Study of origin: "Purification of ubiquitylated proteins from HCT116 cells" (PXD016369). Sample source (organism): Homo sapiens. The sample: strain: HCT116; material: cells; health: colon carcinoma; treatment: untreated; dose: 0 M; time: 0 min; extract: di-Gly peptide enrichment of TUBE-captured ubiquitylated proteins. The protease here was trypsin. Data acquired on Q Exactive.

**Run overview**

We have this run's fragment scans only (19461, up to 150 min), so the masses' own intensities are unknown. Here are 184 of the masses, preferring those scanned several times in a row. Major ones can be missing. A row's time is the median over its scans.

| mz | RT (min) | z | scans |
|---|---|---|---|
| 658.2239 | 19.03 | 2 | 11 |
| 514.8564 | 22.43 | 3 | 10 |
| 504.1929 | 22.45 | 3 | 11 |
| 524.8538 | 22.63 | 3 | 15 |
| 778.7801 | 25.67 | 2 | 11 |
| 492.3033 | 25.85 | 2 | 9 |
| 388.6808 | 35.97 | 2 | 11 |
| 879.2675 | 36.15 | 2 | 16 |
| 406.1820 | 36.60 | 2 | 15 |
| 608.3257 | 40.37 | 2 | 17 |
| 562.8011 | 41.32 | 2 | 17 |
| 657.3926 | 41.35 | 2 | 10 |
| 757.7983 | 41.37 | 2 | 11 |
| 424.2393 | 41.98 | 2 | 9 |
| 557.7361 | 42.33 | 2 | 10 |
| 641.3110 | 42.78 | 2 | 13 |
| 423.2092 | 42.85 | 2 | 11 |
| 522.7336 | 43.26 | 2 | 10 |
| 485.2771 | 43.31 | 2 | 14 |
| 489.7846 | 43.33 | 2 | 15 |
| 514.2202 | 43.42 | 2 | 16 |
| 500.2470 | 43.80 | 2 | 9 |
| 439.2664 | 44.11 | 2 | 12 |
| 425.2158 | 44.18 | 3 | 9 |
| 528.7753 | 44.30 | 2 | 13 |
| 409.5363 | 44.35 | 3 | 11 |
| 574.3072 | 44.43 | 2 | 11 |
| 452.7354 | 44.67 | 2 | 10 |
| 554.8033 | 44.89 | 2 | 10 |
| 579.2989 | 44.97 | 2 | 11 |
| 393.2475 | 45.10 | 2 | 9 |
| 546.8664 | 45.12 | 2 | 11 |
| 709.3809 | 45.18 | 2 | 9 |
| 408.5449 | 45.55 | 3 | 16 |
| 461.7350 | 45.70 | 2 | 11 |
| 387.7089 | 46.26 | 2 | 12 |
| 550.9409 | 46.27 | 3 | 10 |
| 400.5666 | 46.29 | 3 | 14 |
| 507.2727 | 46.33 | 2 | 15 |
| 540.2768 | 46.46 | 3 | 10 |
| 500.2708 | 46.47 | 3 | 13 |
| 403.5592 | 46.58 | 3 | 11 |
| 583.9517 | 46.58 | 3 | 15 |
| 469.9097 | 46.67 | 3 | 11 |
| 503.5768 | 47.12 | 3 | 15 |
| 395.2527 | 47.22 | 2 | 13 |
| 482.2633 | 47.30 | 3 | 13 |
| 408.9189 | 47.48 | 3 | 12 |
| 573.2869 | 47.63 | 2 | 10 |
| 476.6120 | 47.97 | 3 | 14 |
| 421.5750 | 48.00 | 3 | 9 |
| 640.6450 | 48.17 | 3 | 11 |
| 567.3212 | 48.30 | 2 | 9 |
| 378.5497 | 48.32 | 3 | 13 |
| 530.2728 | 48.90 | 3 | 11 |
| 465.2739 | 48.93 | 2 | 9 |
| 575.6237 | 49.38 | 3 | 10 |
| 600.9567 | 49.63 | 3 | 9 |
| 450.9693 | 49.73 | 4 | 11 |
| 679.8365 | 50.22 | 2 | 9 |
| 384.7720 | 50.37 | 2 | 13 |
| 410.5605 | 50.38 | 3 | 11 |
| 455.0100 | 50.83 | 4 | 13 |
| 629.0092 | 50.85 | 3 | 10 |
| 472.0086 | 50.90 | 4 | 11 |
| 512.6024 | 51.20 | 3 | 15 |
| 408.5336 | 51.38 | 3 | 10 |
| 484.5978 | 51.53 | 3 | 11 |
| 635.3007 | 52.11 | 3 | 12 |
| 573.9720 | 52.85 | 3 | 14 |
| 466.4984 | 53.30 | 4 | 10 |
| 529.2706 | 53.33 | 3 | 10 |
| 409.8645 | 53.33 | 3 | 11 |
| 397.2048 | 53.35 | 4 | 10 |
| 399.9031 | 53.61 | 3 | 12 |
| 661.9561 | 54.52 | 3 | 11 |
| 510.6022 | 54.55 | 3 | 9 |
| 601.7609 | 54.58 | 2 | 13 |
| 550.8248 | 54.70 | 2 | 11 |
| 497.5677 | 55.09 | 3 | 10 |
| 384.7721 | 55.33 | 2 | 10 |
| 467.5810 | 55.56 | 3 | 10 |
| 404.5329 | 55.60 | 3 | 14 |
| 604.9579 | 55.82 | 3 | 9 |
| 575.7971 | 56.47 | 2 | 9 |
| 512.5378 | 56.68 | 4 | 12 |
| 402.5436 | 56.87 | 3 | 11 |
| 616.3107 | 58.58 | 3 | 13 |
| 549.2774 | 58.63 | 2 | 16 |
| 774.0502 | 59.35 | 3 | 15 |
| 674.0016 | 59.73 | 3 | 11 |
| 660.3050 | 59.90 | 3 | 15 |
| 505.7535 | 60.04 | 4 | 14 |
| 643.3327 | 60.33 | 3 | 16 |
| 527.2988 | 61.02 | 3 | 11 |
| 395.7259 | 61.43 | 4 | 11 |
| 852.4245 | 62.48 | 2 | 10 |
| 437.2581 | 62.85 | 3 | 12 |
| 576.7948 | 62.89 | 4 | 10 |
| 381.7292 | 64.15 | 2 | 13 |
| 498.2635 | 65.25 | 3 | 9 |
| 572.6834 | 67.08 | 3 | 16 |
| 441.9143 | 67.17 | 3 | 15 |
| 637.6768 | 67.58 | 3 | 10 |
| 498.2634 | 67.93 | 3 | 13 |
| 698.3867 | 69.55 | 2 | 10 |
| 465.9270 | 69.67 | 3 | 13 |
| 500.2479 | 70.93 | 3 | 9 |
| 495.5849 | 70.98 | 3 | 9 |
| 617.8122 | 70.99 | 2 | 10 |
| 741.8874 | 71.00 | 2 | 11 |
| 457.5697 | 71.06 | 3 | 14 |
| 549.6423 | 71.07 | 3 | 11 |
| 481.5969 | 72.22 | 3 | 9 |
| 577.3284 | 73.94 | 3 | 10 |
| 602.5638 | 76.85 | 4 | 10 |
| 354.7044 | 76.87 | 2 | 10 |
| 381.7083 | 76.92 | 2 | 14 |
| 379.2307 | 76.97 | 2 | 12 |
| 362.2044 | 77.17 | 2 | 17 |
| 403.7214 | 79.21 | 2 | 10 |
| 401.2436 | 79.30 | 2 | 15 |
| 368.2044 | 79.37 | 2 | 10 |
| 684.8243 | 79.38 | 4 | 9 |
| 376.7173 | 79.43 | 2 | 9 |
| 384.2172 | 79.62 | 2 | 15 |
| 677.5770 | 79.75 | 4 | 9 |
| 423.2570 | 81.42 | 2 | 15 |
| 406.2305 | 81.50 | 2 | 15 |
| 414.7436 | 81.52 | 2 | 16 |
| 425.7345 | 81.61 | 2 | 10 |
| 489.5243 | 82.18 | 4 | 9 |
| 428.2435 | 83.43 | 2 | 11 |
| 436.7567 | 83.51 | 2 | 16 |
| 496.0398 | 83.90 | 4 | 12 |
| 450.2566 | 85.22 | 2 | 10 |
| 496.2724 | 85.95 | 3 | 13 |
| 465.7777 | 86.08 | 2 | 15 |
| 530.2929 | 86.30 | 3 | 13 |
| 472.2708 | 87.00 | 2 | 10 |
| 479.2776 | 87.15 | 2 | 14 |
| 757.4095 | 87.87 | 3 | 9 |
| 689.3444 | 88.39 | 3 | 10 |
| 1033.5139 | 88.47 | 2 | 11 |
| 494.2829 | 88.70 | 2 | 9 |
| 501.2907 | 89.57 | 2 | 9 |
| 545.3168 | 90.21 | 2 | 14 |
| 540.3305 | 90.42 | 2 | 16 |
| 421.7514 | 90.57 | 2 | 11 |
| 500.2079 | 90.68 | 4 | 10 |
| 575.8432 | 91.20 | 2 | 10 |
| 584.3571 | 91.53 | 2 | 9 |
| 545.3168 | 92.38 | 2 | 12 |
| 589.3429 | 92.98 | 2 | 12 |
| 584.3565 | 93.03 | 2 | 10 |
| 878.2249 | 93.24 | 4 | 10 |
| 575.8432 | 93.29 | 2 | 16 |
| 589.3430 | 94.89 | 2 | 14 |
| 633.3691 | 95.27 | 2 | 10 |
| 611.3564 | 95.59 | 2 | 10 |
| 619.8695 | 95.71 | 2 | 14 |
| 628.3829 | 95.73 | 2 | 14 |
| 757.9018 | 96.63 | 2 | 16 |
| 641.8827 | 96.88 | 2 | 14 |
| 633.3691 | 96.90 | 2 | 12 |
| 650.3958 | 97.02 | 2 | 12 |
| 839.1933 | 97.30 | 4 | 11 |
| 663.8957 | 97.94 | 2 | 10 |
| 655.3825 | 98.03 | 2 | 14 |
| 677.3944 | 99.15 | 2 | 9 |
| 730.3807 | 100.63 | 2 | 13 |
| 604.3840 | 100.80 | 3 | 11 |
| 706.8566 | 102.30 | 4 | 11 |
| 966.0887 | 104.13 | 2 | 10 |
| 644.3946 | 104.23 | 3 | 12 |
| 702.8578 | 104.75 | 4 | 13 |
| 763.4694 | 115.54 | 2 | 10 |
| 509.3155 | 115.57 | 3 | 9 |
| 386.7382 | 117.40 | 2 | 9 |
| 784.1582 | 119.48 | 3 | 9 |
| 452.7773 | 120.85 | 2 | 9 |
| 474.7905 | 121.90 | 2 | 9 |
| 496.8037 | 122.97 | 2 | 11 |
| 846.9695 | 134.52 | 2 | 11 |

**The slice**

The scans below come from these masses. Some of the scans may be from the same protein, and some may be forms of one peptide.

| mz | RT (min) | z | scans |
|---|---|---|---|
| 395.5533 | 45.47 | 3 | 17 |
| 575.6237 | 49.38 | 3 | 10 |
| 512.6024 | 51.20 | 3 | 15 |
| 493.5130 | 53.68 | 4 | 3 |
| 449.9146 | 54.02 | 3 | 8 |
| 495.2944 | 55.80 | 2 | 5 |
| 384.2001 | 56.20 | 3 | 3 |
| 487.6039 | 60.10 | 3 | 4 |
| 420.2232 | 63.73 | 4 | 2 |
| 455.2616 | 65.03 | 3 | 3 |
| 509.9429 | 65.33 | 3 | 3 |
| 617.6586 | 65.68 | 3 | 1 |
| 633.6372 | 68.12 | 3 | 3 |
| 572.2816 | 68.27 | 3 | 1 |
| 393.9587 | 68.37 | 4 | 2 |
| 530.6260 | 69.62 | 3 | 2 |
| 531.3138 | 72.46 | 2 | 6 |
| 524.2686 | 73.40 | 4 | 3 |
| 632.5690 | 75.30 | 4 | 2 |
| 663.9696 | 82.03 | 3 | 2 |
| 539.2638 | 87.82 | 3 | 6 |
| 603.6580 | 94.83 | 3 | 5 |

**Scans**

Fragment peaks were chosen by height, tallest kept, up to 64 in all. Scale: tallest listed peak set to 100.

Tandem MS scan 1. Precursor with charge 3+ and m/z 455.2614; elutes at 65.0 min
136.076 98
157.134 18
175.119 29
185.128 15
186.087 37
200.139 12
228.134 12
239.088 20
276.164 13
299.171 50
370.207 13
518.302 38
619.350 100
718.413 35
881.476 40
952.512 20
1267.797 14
Candidate sequences:
  IANLAYVTK[GG]TR, confident
Protein: Helicase MOV-10 (MOV10, Q9HCE1)
Annotation:
175.119: y1
276.164: y2
518.302: y3
619.350: y4
718.413: y5
881.476: y6
952.512: y7
185.128: b2
299.171: b3
157.134: a2
186.087: internal-AN
200.139: internal-NL-CO
228.134: internal-NL
370.207: internal-ANLA
136.076: imm(Y)

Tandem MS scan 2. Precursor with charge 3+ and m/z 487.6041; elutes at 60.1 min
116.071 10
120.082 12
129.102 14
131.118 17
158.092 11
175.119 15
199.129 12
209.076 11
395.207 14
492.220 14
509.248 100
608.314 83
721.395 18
Candidate sequences:
  LQK[GG]QQLVNGYR, confident
Protein: Chondroitin sulfate synthase 2 (CHPF, Q8IZ52)
Annotation:
175.119: y1
395.207: y3
509.248: y4
608.314: y5
721.395: y6
158.092: y1-NH3
492.220: y4-NH3

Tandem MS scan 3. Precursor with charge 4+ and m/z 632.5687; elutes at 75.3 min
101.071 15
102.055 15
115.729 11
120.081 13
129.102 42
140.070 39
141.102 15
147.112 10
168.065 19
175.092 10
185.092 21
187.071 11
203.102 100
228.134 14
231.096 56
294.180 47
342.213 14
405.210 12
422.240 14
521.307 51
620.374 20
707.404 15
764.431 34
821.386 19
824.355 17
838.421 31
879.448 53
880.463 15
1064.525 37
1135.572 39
Candidate sequences:
  TENNDHINLK[GG]VAGQDGSVVQFK, confident
Protein: Small ubiquitin-related modifier 2 (SUMO2, P61956)
Annotation:
147.112: y1
294.180: y2
422.240: y3
521.307: y4
620.374: y5
707.404: y6
764.431: y7
879.448: y8
1064.525: y10
1135.572: y11
231.096: b2
824.355: b7
129.102: y1-H2O
405.210: y3-NH3
203.102: a2
228.134: internal-IN
342.213: internal-K[GG]V
101.071: imm(Q)
102.055: imm(E)
120.081: imm(F)

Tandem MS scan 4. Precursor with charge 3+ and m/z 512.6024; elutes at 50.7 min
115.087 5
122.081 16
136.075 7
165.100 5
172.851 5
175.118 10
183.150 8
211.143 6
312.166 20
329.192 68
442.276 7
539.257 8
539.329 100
Candidate sequences:
  VPSK[GG]NQNDPLPGR, probable
Protein: Cold shock domain-containing protein E1 (CSDE1, O75534)
Annotation:
175.118: y1
329.192: y3
165.100: y3++
442.276: y4
539.329: y5
312.166: y3-NH3
183.150: internal-PL-CO
211.143: internal-PL

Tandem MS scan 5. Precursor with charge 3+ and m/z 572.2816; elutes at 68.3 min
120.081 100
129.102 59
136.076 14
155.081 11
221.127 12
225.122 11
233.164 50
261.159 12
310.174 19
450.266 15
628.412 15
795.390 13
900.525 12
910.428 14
Candidate sequences:
  LFTSDLQDK[GG]NEYK, probable
Protein: Nucleoporin Nup37 (NUP37, Q8NFH4)
Annotation:
310.174: y2
795.390: y5
910.428: y6
261.159: b2
129.102: y1-H2O
233.164: a2
120.081: imm(F)
136.076: imm(Y)

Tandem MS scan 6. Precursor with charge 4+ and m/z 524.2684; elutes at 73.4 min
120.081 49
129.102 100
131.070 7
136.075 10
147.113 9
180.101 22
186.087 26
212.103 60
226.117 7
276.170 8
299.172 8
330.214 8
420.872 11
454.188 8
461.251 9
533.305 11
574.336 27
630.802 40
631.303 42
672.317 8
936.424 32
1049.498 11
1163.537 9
Candidate sequences: unknown

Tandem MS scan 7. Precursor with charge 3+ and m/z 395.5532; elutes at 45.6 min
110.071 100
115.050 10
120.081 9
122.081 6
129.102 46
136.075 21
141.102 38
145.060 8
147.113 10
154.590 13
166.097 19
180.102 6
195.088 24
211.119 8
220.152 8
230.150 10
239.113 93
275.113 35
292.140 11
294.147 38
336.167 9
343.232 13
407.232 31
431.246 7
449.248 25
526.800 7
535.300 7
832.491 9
Candidate sequences:
  HTPLSK[GG]LM[Oxidation]K, confident
Protein: Small ubiquitin-related modifier 2 (SUMO2, P61956) (or a close relative)
Annotation:
147.113: y1
294.147: y2
407.232: y3
239.113: b2
336.167: b3
449.248: b4
129.102: y1-H2O
230.150: y2-CH4SO
343.232: y3-CH4SO
431.246: b4-H2O
211.119: a2
110.071: imm(H)

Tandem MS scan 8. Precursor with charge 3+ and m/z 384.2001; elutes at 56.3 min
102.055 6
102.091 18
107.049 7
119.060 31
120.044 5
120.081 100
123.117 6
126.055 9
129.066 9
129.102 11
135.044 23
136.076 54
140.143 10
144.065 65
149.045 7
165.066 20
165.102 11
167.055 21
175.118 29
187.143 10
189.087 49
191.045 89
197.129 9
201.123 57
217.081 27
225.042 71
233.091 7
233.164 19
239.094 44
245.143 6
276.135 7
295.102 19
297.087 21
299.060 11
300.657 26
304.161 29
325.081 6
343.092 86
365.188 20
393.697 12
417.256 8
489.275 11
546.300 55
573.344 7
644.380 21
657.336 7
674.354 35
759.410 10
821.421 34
Candidate sequences:
  DTIFQK[GG]ER, confident
Protein: Protein kinase C delta type (PRKCD, Q05655)
Annotation:
175.118: y1
304.161: y2
546.300: y3
674.354: y4
821.421: y5
217.081: b2
657.336: y4-NH3
189.087: a2
102.055: imm(E)
120.081: imm(F)

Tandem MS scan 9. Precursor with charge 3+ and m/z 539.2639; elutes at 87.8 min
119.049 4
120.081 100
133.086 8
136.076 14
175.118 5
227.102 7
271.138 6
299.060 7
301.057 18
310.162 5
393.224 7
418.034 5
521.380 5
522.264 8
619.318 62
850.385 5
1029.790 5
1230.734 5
Candidate sequences:
  SK[GG]IEDYFPEFAR, probable
Protein: Guanine nucleotide-binding protein G(s) subunit alpha isoforms short (GNAS, P63092)
Annotation:
175.118: y1
393.224: y3
522.264: y4
619.318: y5
310.162: y5++
850.385: b6
227.102: internal-PE
120.081: imm(F)
136.076: imm(Y)

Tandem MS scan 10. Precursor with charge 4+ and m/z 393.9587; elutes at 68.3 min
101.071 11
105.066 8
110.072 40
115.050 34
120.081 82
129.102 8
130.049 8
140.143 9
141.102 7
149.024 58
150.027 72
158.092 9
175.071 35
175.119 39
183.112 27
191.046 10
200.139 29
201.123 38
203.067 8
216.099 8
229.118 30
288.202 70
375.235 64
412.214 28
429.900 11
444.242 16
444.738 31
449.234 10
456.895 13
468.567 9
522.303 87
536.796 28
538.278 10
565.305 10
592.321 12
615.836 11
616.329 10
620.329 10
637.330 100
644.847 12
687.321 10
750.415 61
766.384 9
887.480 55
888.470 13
Candidate sequences:
  LDSQK[GG]HIDFSLR, confident
Protein: Small ribosomal subunit protein uS4 (RPS9, P46781)
Annotation:
175.119: y1
288.202: y2
375.235: y3
522.303: y4
637.330: y5
750.415: y6
887.480: y7
444.242: y7++
565.305: y8++
229.118: b2
158.092: y1-NH3
620.329: y9-H2O++
201.123: a2
175.071: internal-DS-CO
203.067: internal-DS
216.099: internal-SQ
101.071: imm(Q)
110.072: imm(H)
120.081: imm(F)

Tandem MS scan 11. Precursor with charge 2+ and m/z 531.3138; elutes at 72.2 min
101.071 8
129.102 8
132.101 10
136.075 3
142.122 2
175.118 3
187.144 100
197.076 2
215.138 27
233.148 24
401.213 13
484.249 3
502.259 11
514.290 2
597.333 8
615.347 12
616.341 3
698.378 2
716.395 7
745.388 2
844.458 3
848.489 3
Candidate sequences: unknown

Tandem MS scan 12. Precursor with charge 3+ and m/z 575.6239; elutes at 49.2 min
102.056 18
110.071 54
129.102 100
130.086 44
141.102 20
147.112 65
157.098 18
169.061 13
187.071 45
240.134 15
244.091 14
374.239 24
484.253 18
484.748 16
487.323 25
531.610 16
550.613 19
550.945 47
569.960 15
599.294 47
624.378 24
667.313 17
Candidate sequences:
  EGVK[GG]TENNDHINLK, confident
Protein: Small ubiquitin-related modifier 2 (SUMO2, P61956)
Annotation:
147.112: y1
374.239: y3
487.323: y4
624.378: y5
484.253: y8++
599.294: y10++
187.071: b2
129.102: y1-H2O
130.086: y1-NH3
169.061: b2-H2O
667.313: b11-H2O++
102.056: a1
157.098: internal-GV
244.091: internal-EN
110.071: imm(H)

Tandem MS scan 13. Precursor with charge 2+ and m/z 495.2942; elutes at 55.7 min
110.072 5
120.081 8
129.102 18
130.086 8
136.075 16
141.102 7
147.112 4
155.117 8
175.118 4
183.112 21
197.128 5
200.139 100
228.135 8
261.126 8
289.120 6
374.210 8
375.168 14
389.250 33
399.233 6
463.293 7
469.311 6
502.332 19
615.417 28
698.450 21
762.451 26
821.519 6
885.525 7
Candidate sequences:
  NIM[Oxidation]LLK[GG]K, confident
Protein: Cold shock domain-containing protein E1 (CSDE1, O75534)
Annotation:
147.112: y1
389.250: y2
502.332: y3
615.417: y4
762.451: y5
228.135: b2
375.168: b3
129.102: y1-H2O
130.086: y1-NH3
698.450: y5-CH4SO
200.139: a2
463.293: precursor-CH4SO++
261.126: internal-IM[Oxidation]
374.210: internal-IM[Oxidation]L
469.311: internal-LLK[GG]

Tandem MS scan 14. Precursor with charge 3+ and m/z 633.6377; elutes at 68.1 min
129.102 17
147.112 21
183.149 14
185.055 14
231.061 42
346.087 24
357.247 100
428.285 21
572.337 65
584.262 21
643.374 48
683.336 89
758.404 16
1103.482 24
Candidate sequences:
  K[GG]PEDVLDDDDAGSAPLK, confident
Protein: Basigin (BSG, P35613)
Annotation:
147.112: y1
357.247: y3
428.285: y4
572.337: y6
643.374: y7
758.404: y8
1103.482: y11
584.262: b4
683.336: b5
129.102: y1-H2O
231.061: internal-DD
346.087: internal-DDD

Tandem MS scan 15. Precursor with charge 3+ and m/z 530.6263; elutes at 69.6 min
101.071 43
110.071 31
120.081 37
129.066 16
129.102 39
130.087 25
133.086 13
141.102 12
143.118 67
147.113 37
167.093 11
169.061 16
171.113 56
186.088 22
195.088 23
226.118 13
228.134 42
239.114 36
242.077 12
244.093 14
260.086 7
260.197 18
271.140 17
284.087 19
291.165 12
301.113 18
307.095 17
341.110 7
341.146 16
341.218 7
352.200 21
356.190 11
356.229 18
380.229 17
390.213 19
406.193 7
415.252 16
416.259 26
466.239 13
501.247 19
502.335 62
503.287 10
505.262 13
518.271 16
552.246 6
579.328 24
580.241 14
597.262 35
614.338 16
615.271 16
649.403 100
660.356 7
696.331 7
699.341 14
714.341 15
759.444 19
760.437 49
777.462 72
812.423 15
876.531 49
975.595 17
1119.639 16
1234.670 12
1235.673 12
Candidate sequences:
  VAGQDGSVVQFK[GG]IK, confident
Protein: Small ubiquitin-related modifier 2 (SUMO2, P61956) (or a close relative)
Annotation:
147.113: y1
260.197: y2
502.335: y3
649.403: y4
777.462: y5
876.531: y6
975.595: y7
1234.670: y10
171.113: b2
228.134: b3
356.190: b4
615.271: b7
714.341: b8
129.102: y1-H2O
130.087: y1-NH3
760.437: y5-NH3
597.262: b7-H2O
696.331: b8-H2O
143.118: a2
129.066: internal-AG
186.088: internal-GQ
242.077: internal-DGS-H2O
244.093: internal-QD
260.086: internal-DGS
301.113: internal-GQD
356.229: internal-K[GG]I
390.213: internal-FK[GG]
518.271: internal-QFK[GG]
101.071: imm(Q)
120.081: imm(F)
1235.673: y10 isotope

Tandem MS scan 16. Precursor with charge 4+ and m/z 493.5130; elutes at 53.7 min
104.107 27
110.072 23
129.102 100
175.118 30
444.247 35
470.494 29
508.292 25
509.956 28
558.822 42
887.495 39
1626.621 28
Candidate sequences:
  NPDTQWITKPVHK[GG]HR, probable
Protein: Large ribosomal subunit protein eL15 (RPL15, P61313)
Annotation:
175.118: y1
887.495: y6
444.247: y6++
508.292: y7++
558.822: y8++
110.072: imm(H)

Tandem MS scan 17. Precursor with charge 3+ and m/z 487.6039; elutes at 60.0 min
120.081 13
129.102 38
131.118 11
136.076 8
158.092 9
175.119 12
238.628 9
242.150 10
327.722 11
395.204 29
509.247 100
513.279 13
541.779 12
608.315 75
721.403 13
The same precursor as scan 2 and at about the same time. Shared peaks include that scan's y1, y3, y4, y5 and y6.
Candidate sequences:
  LQK[GG]QQLVNGYR, confident
Protein: Chondroitin sulfate synthase 2 (CHPF, Q8IZ52)
Annotation:
175.119: y1
395.204: y3
509.247: y4
608.315: y5
721.403: y6
242.150: b2
158.092: y1-NH3
136.076: imm(Y)

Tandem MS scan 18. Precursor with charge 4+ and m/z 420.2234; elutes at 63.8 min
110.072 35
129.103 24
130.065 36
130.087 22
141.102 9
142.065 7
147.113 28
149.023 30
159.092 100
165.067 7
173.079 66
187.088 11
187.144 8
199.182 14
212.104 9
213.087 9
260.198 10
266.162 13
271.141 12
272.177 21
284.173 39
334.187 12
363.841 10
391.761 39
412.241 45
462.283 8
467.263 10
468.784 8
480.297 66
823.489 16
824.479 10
Candidate sequences:
  NPDTQWITK[GG]PVHK, confident
Protein: Large ribosomal subunit protein eL15 (RPL15, P61313)
Annotation:
147.113: y1
284.173: y2
480.297: y4
823.489: y6
412.241: y6++
468.784: y7++
212.104: b2
129.103: y1-H2O
130.087: y1-NH3
266.162: y2-H2O
462.283: y4-H2O
213.087: internal-PD
334.187: internal-PVH
110.072: imm(H)
159.092: imm(W)

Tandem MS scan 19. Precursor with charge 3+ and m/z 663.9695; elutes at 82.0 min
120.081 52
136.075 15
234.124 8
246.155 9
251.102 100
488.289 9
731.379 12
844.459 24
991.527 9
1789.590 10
Candidate sequences:
  DYSNFDQEFLNEK[GG]AR, probable
Protein: Protein kinase C delta type (PRKCD, Q05655)
Annotation:
246.155: y2
488.289: y3
731.379: y5
844.459: y6
991.527: y7
251.102: a2
120.081: imm(F)
136.075: imm(Y)

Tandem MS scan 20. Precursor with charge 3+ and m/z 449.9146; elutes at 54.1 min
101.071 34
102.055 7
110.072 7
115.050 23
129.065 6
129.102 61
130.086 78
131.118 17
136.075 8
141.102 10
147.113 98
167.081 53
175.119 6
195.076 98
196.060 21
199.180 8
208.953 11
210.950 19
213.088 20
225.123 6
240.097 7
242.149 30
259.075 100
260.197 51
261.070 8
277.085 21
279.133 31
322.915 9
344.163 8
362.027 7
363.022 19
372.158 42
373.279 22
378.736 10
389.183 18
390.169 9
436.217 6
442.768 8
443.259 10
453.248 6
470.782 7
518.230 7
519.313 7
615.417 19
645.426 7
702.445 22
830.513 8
Candidate sequences:
  EM[Oxidation]LQQSK[GG]ILK, confident
Protein: Heat shock protein HSP 90-beta (HSP90AB1, P08238) (or a close relative)
Annotation:
147.113: y1
260.197: y2
373.279: y3
615.417: y4
702.445: y5
830.513: y6
277.085: b2
390.169: b3
518.230: b4
129.102: y1-H2O
130.086: y1-NH3
470.782: y7-H2O++
213.088: b2-CH4SO
259.075: b2-H2O
372.158: b3-H2O
102.055: a1
242.149: internal-LQ
389.183: internal-M[Oxidation]LQ
443.259: internal-SK[GG]I
101.071: imm(Q)

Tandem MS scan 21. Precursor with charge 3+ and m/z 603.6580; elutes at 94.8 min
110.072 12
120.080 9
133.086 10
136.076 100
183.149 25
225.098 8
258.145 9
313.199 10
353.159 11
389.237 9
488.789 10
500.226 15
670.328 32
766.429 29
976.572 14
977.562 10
Candidate sequences:
  HSQFIGYPITLYLEK, likely
  HSQFLGYPITLYLEK, unlikely
These differ only by I and L, which have the same mass.
Protein: Heat shock protein HSP 90-beta (HSP90AB1, P08238) (or a close relative)
Annotation for the leading candidate:
389.237: y3
766.429: y6
976.572: y8
488.789: y8++
225.098: b2
353.159: b3
500.226: b4
670.328: b6
258.145: y2-H2O
110.072: imm(H)
120.080: imm(F)
136.076: imm(Y)

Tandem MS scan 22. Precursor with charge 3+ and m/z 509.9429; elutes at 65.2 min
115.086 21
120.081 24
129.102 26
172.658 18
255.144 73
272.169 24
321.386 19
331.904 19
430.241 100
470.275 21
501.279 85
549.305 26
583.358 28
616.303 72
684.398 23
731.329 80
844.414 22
Candidate sequences:
  LK[GG]NITLDDASAPR, confident
Protein: Cold shock domain-containing protein E1 (CSDE1, O75534)
Annotation:
272.169: y2
430.241: y4
501.279: y5
616.303: y6
731.329: y7
844.414: y8
470.275: b3
583.358: b4
684.398: b5
255.144: y2-NH3

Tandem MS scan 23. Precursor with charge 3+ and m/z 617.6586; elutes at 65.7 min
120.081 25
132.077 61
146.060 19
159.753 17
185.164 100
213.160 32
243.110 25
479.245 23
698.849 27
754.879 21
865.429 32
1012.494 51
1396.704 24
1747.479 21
Candidate sequences:
  IVNQPSSLFGSK[GG]SASSK, probable
Protein: E3 ubiquitin-protein ligase HUWE1 (HUWE1, Q7Z6Z7)
Annotation:
479.245: y5
865.429: y8
1012.494: y9
1396.704: y13
698.849: y13++
213.160: b2
185.164: a2
243.110: internal-NQ
120.081: imm(F)

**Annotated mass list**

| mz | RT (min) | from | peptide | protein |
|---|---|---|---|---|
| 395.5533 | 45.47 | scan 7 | HTPLSK[GG]LM[Oxidation]K | SUMO2 (or a close relative) |
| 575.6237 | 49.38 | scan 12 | EGVK[GG]TENNDHINLK | SUMO2 |
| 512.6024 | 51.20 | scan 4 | VPSK[GG]NQNDPLPGR | CSDE1 |
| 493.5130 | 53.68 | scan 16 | NPDTQWITKPVHK[GG]HR | RPL15 |
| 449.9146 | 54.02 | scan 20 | EM[Oxidation]LQQSK[GG]ILK | HSP90AB1 (or a close relative) |
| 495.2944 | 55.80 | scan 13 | NIM[Oxidation]LLK[GG]K | CSDE1 |
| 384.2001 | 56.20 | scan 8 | DTIFQK[GG]ER | PRKCD |
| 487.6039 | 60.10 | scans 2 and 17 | LQK[GG]QQLVNGYR | CHPF |
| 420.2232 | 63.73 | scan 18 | NPDTQWITK[GG]PVHK | RPL15 |
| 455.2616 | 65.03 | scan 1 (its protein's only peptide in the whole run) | IANLAYVTK[GG]TR | MOV10 (rests on one peptide) |
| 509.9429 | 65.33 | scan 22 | LK[GG]NITLDDASAPR | CSDE1 |
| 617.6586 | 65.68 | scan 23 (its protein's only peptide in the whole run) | IVNQPSSLFGSK[GG]SASSK | HUWE1 (rests on one peptide) |
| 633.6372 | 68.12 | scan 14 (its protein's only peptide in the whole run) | K[GG]PEDVLDDDDAGSAPLK | BSG (rests on one peptide) |
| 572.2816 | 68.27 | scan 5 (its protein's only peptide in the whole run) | LFTSDLQDK[GG]NEYK | NUP37 (rests on one peptide) |
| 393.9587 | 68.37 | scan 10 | LDSQK[GG]HIDFSLR | RPS9 |
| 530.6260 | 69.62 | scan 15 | VAGQDGSVVQFK[GG]IK | SUMO2 (or a close relative) |
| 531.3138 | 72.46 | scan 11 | unlabelled | - |
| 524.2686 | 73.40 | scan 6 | unlabelled | - |
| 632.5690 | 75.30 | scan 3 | TENNDHINLK[GG]VAGQDGSVVQFK | SUMO2 |
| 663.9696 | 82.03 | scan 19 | DYSNFDQEFLNEK[GG]AR | PRKCD |
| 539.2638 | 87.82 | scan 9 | SK[GG]IEDYFPEFAR | GNAS |
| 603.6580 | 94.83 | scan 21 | HSQFIGYPITLYLEK (I or L uncertain) | HSP90AB1 (or a close relative) |

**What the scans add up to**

- Scans 3, 7, 12 and 15: 4 peptides of Small ubiquitin-related modifier 2 (SUMO2, P61956). These scans cover residues 8-35 and 37-45 of its 95 residues. 2 of the peptides could also come from a close relative.
- Scans 4, 13 and 22: 3 peptides of Cold shock domain-containing protein E1 (CSDE1, O75534). These scans cover residues 175-181, 274-286 and 757-769 of its 798 residues.
- Scans 8 and 19: 2 peptides of Protein kinase C delta type (PRKCD, Q05655). These scans cover residues 217-224 and 629-643 of its 676 residues.
- Scans 16 and 18: 2 peptides of Large ribosomal subunit protein eL15 (RPL15, P61313). These scans cover residues 145-159 of its 204 residues.
- Scans 20 and 21: 2 peptides of Heat shock protein HSP 90-beta (HSP90AB1, P08238). These scans cover residues 205-219 and 393-402 of its 724 residues. Each could also come from a close relative.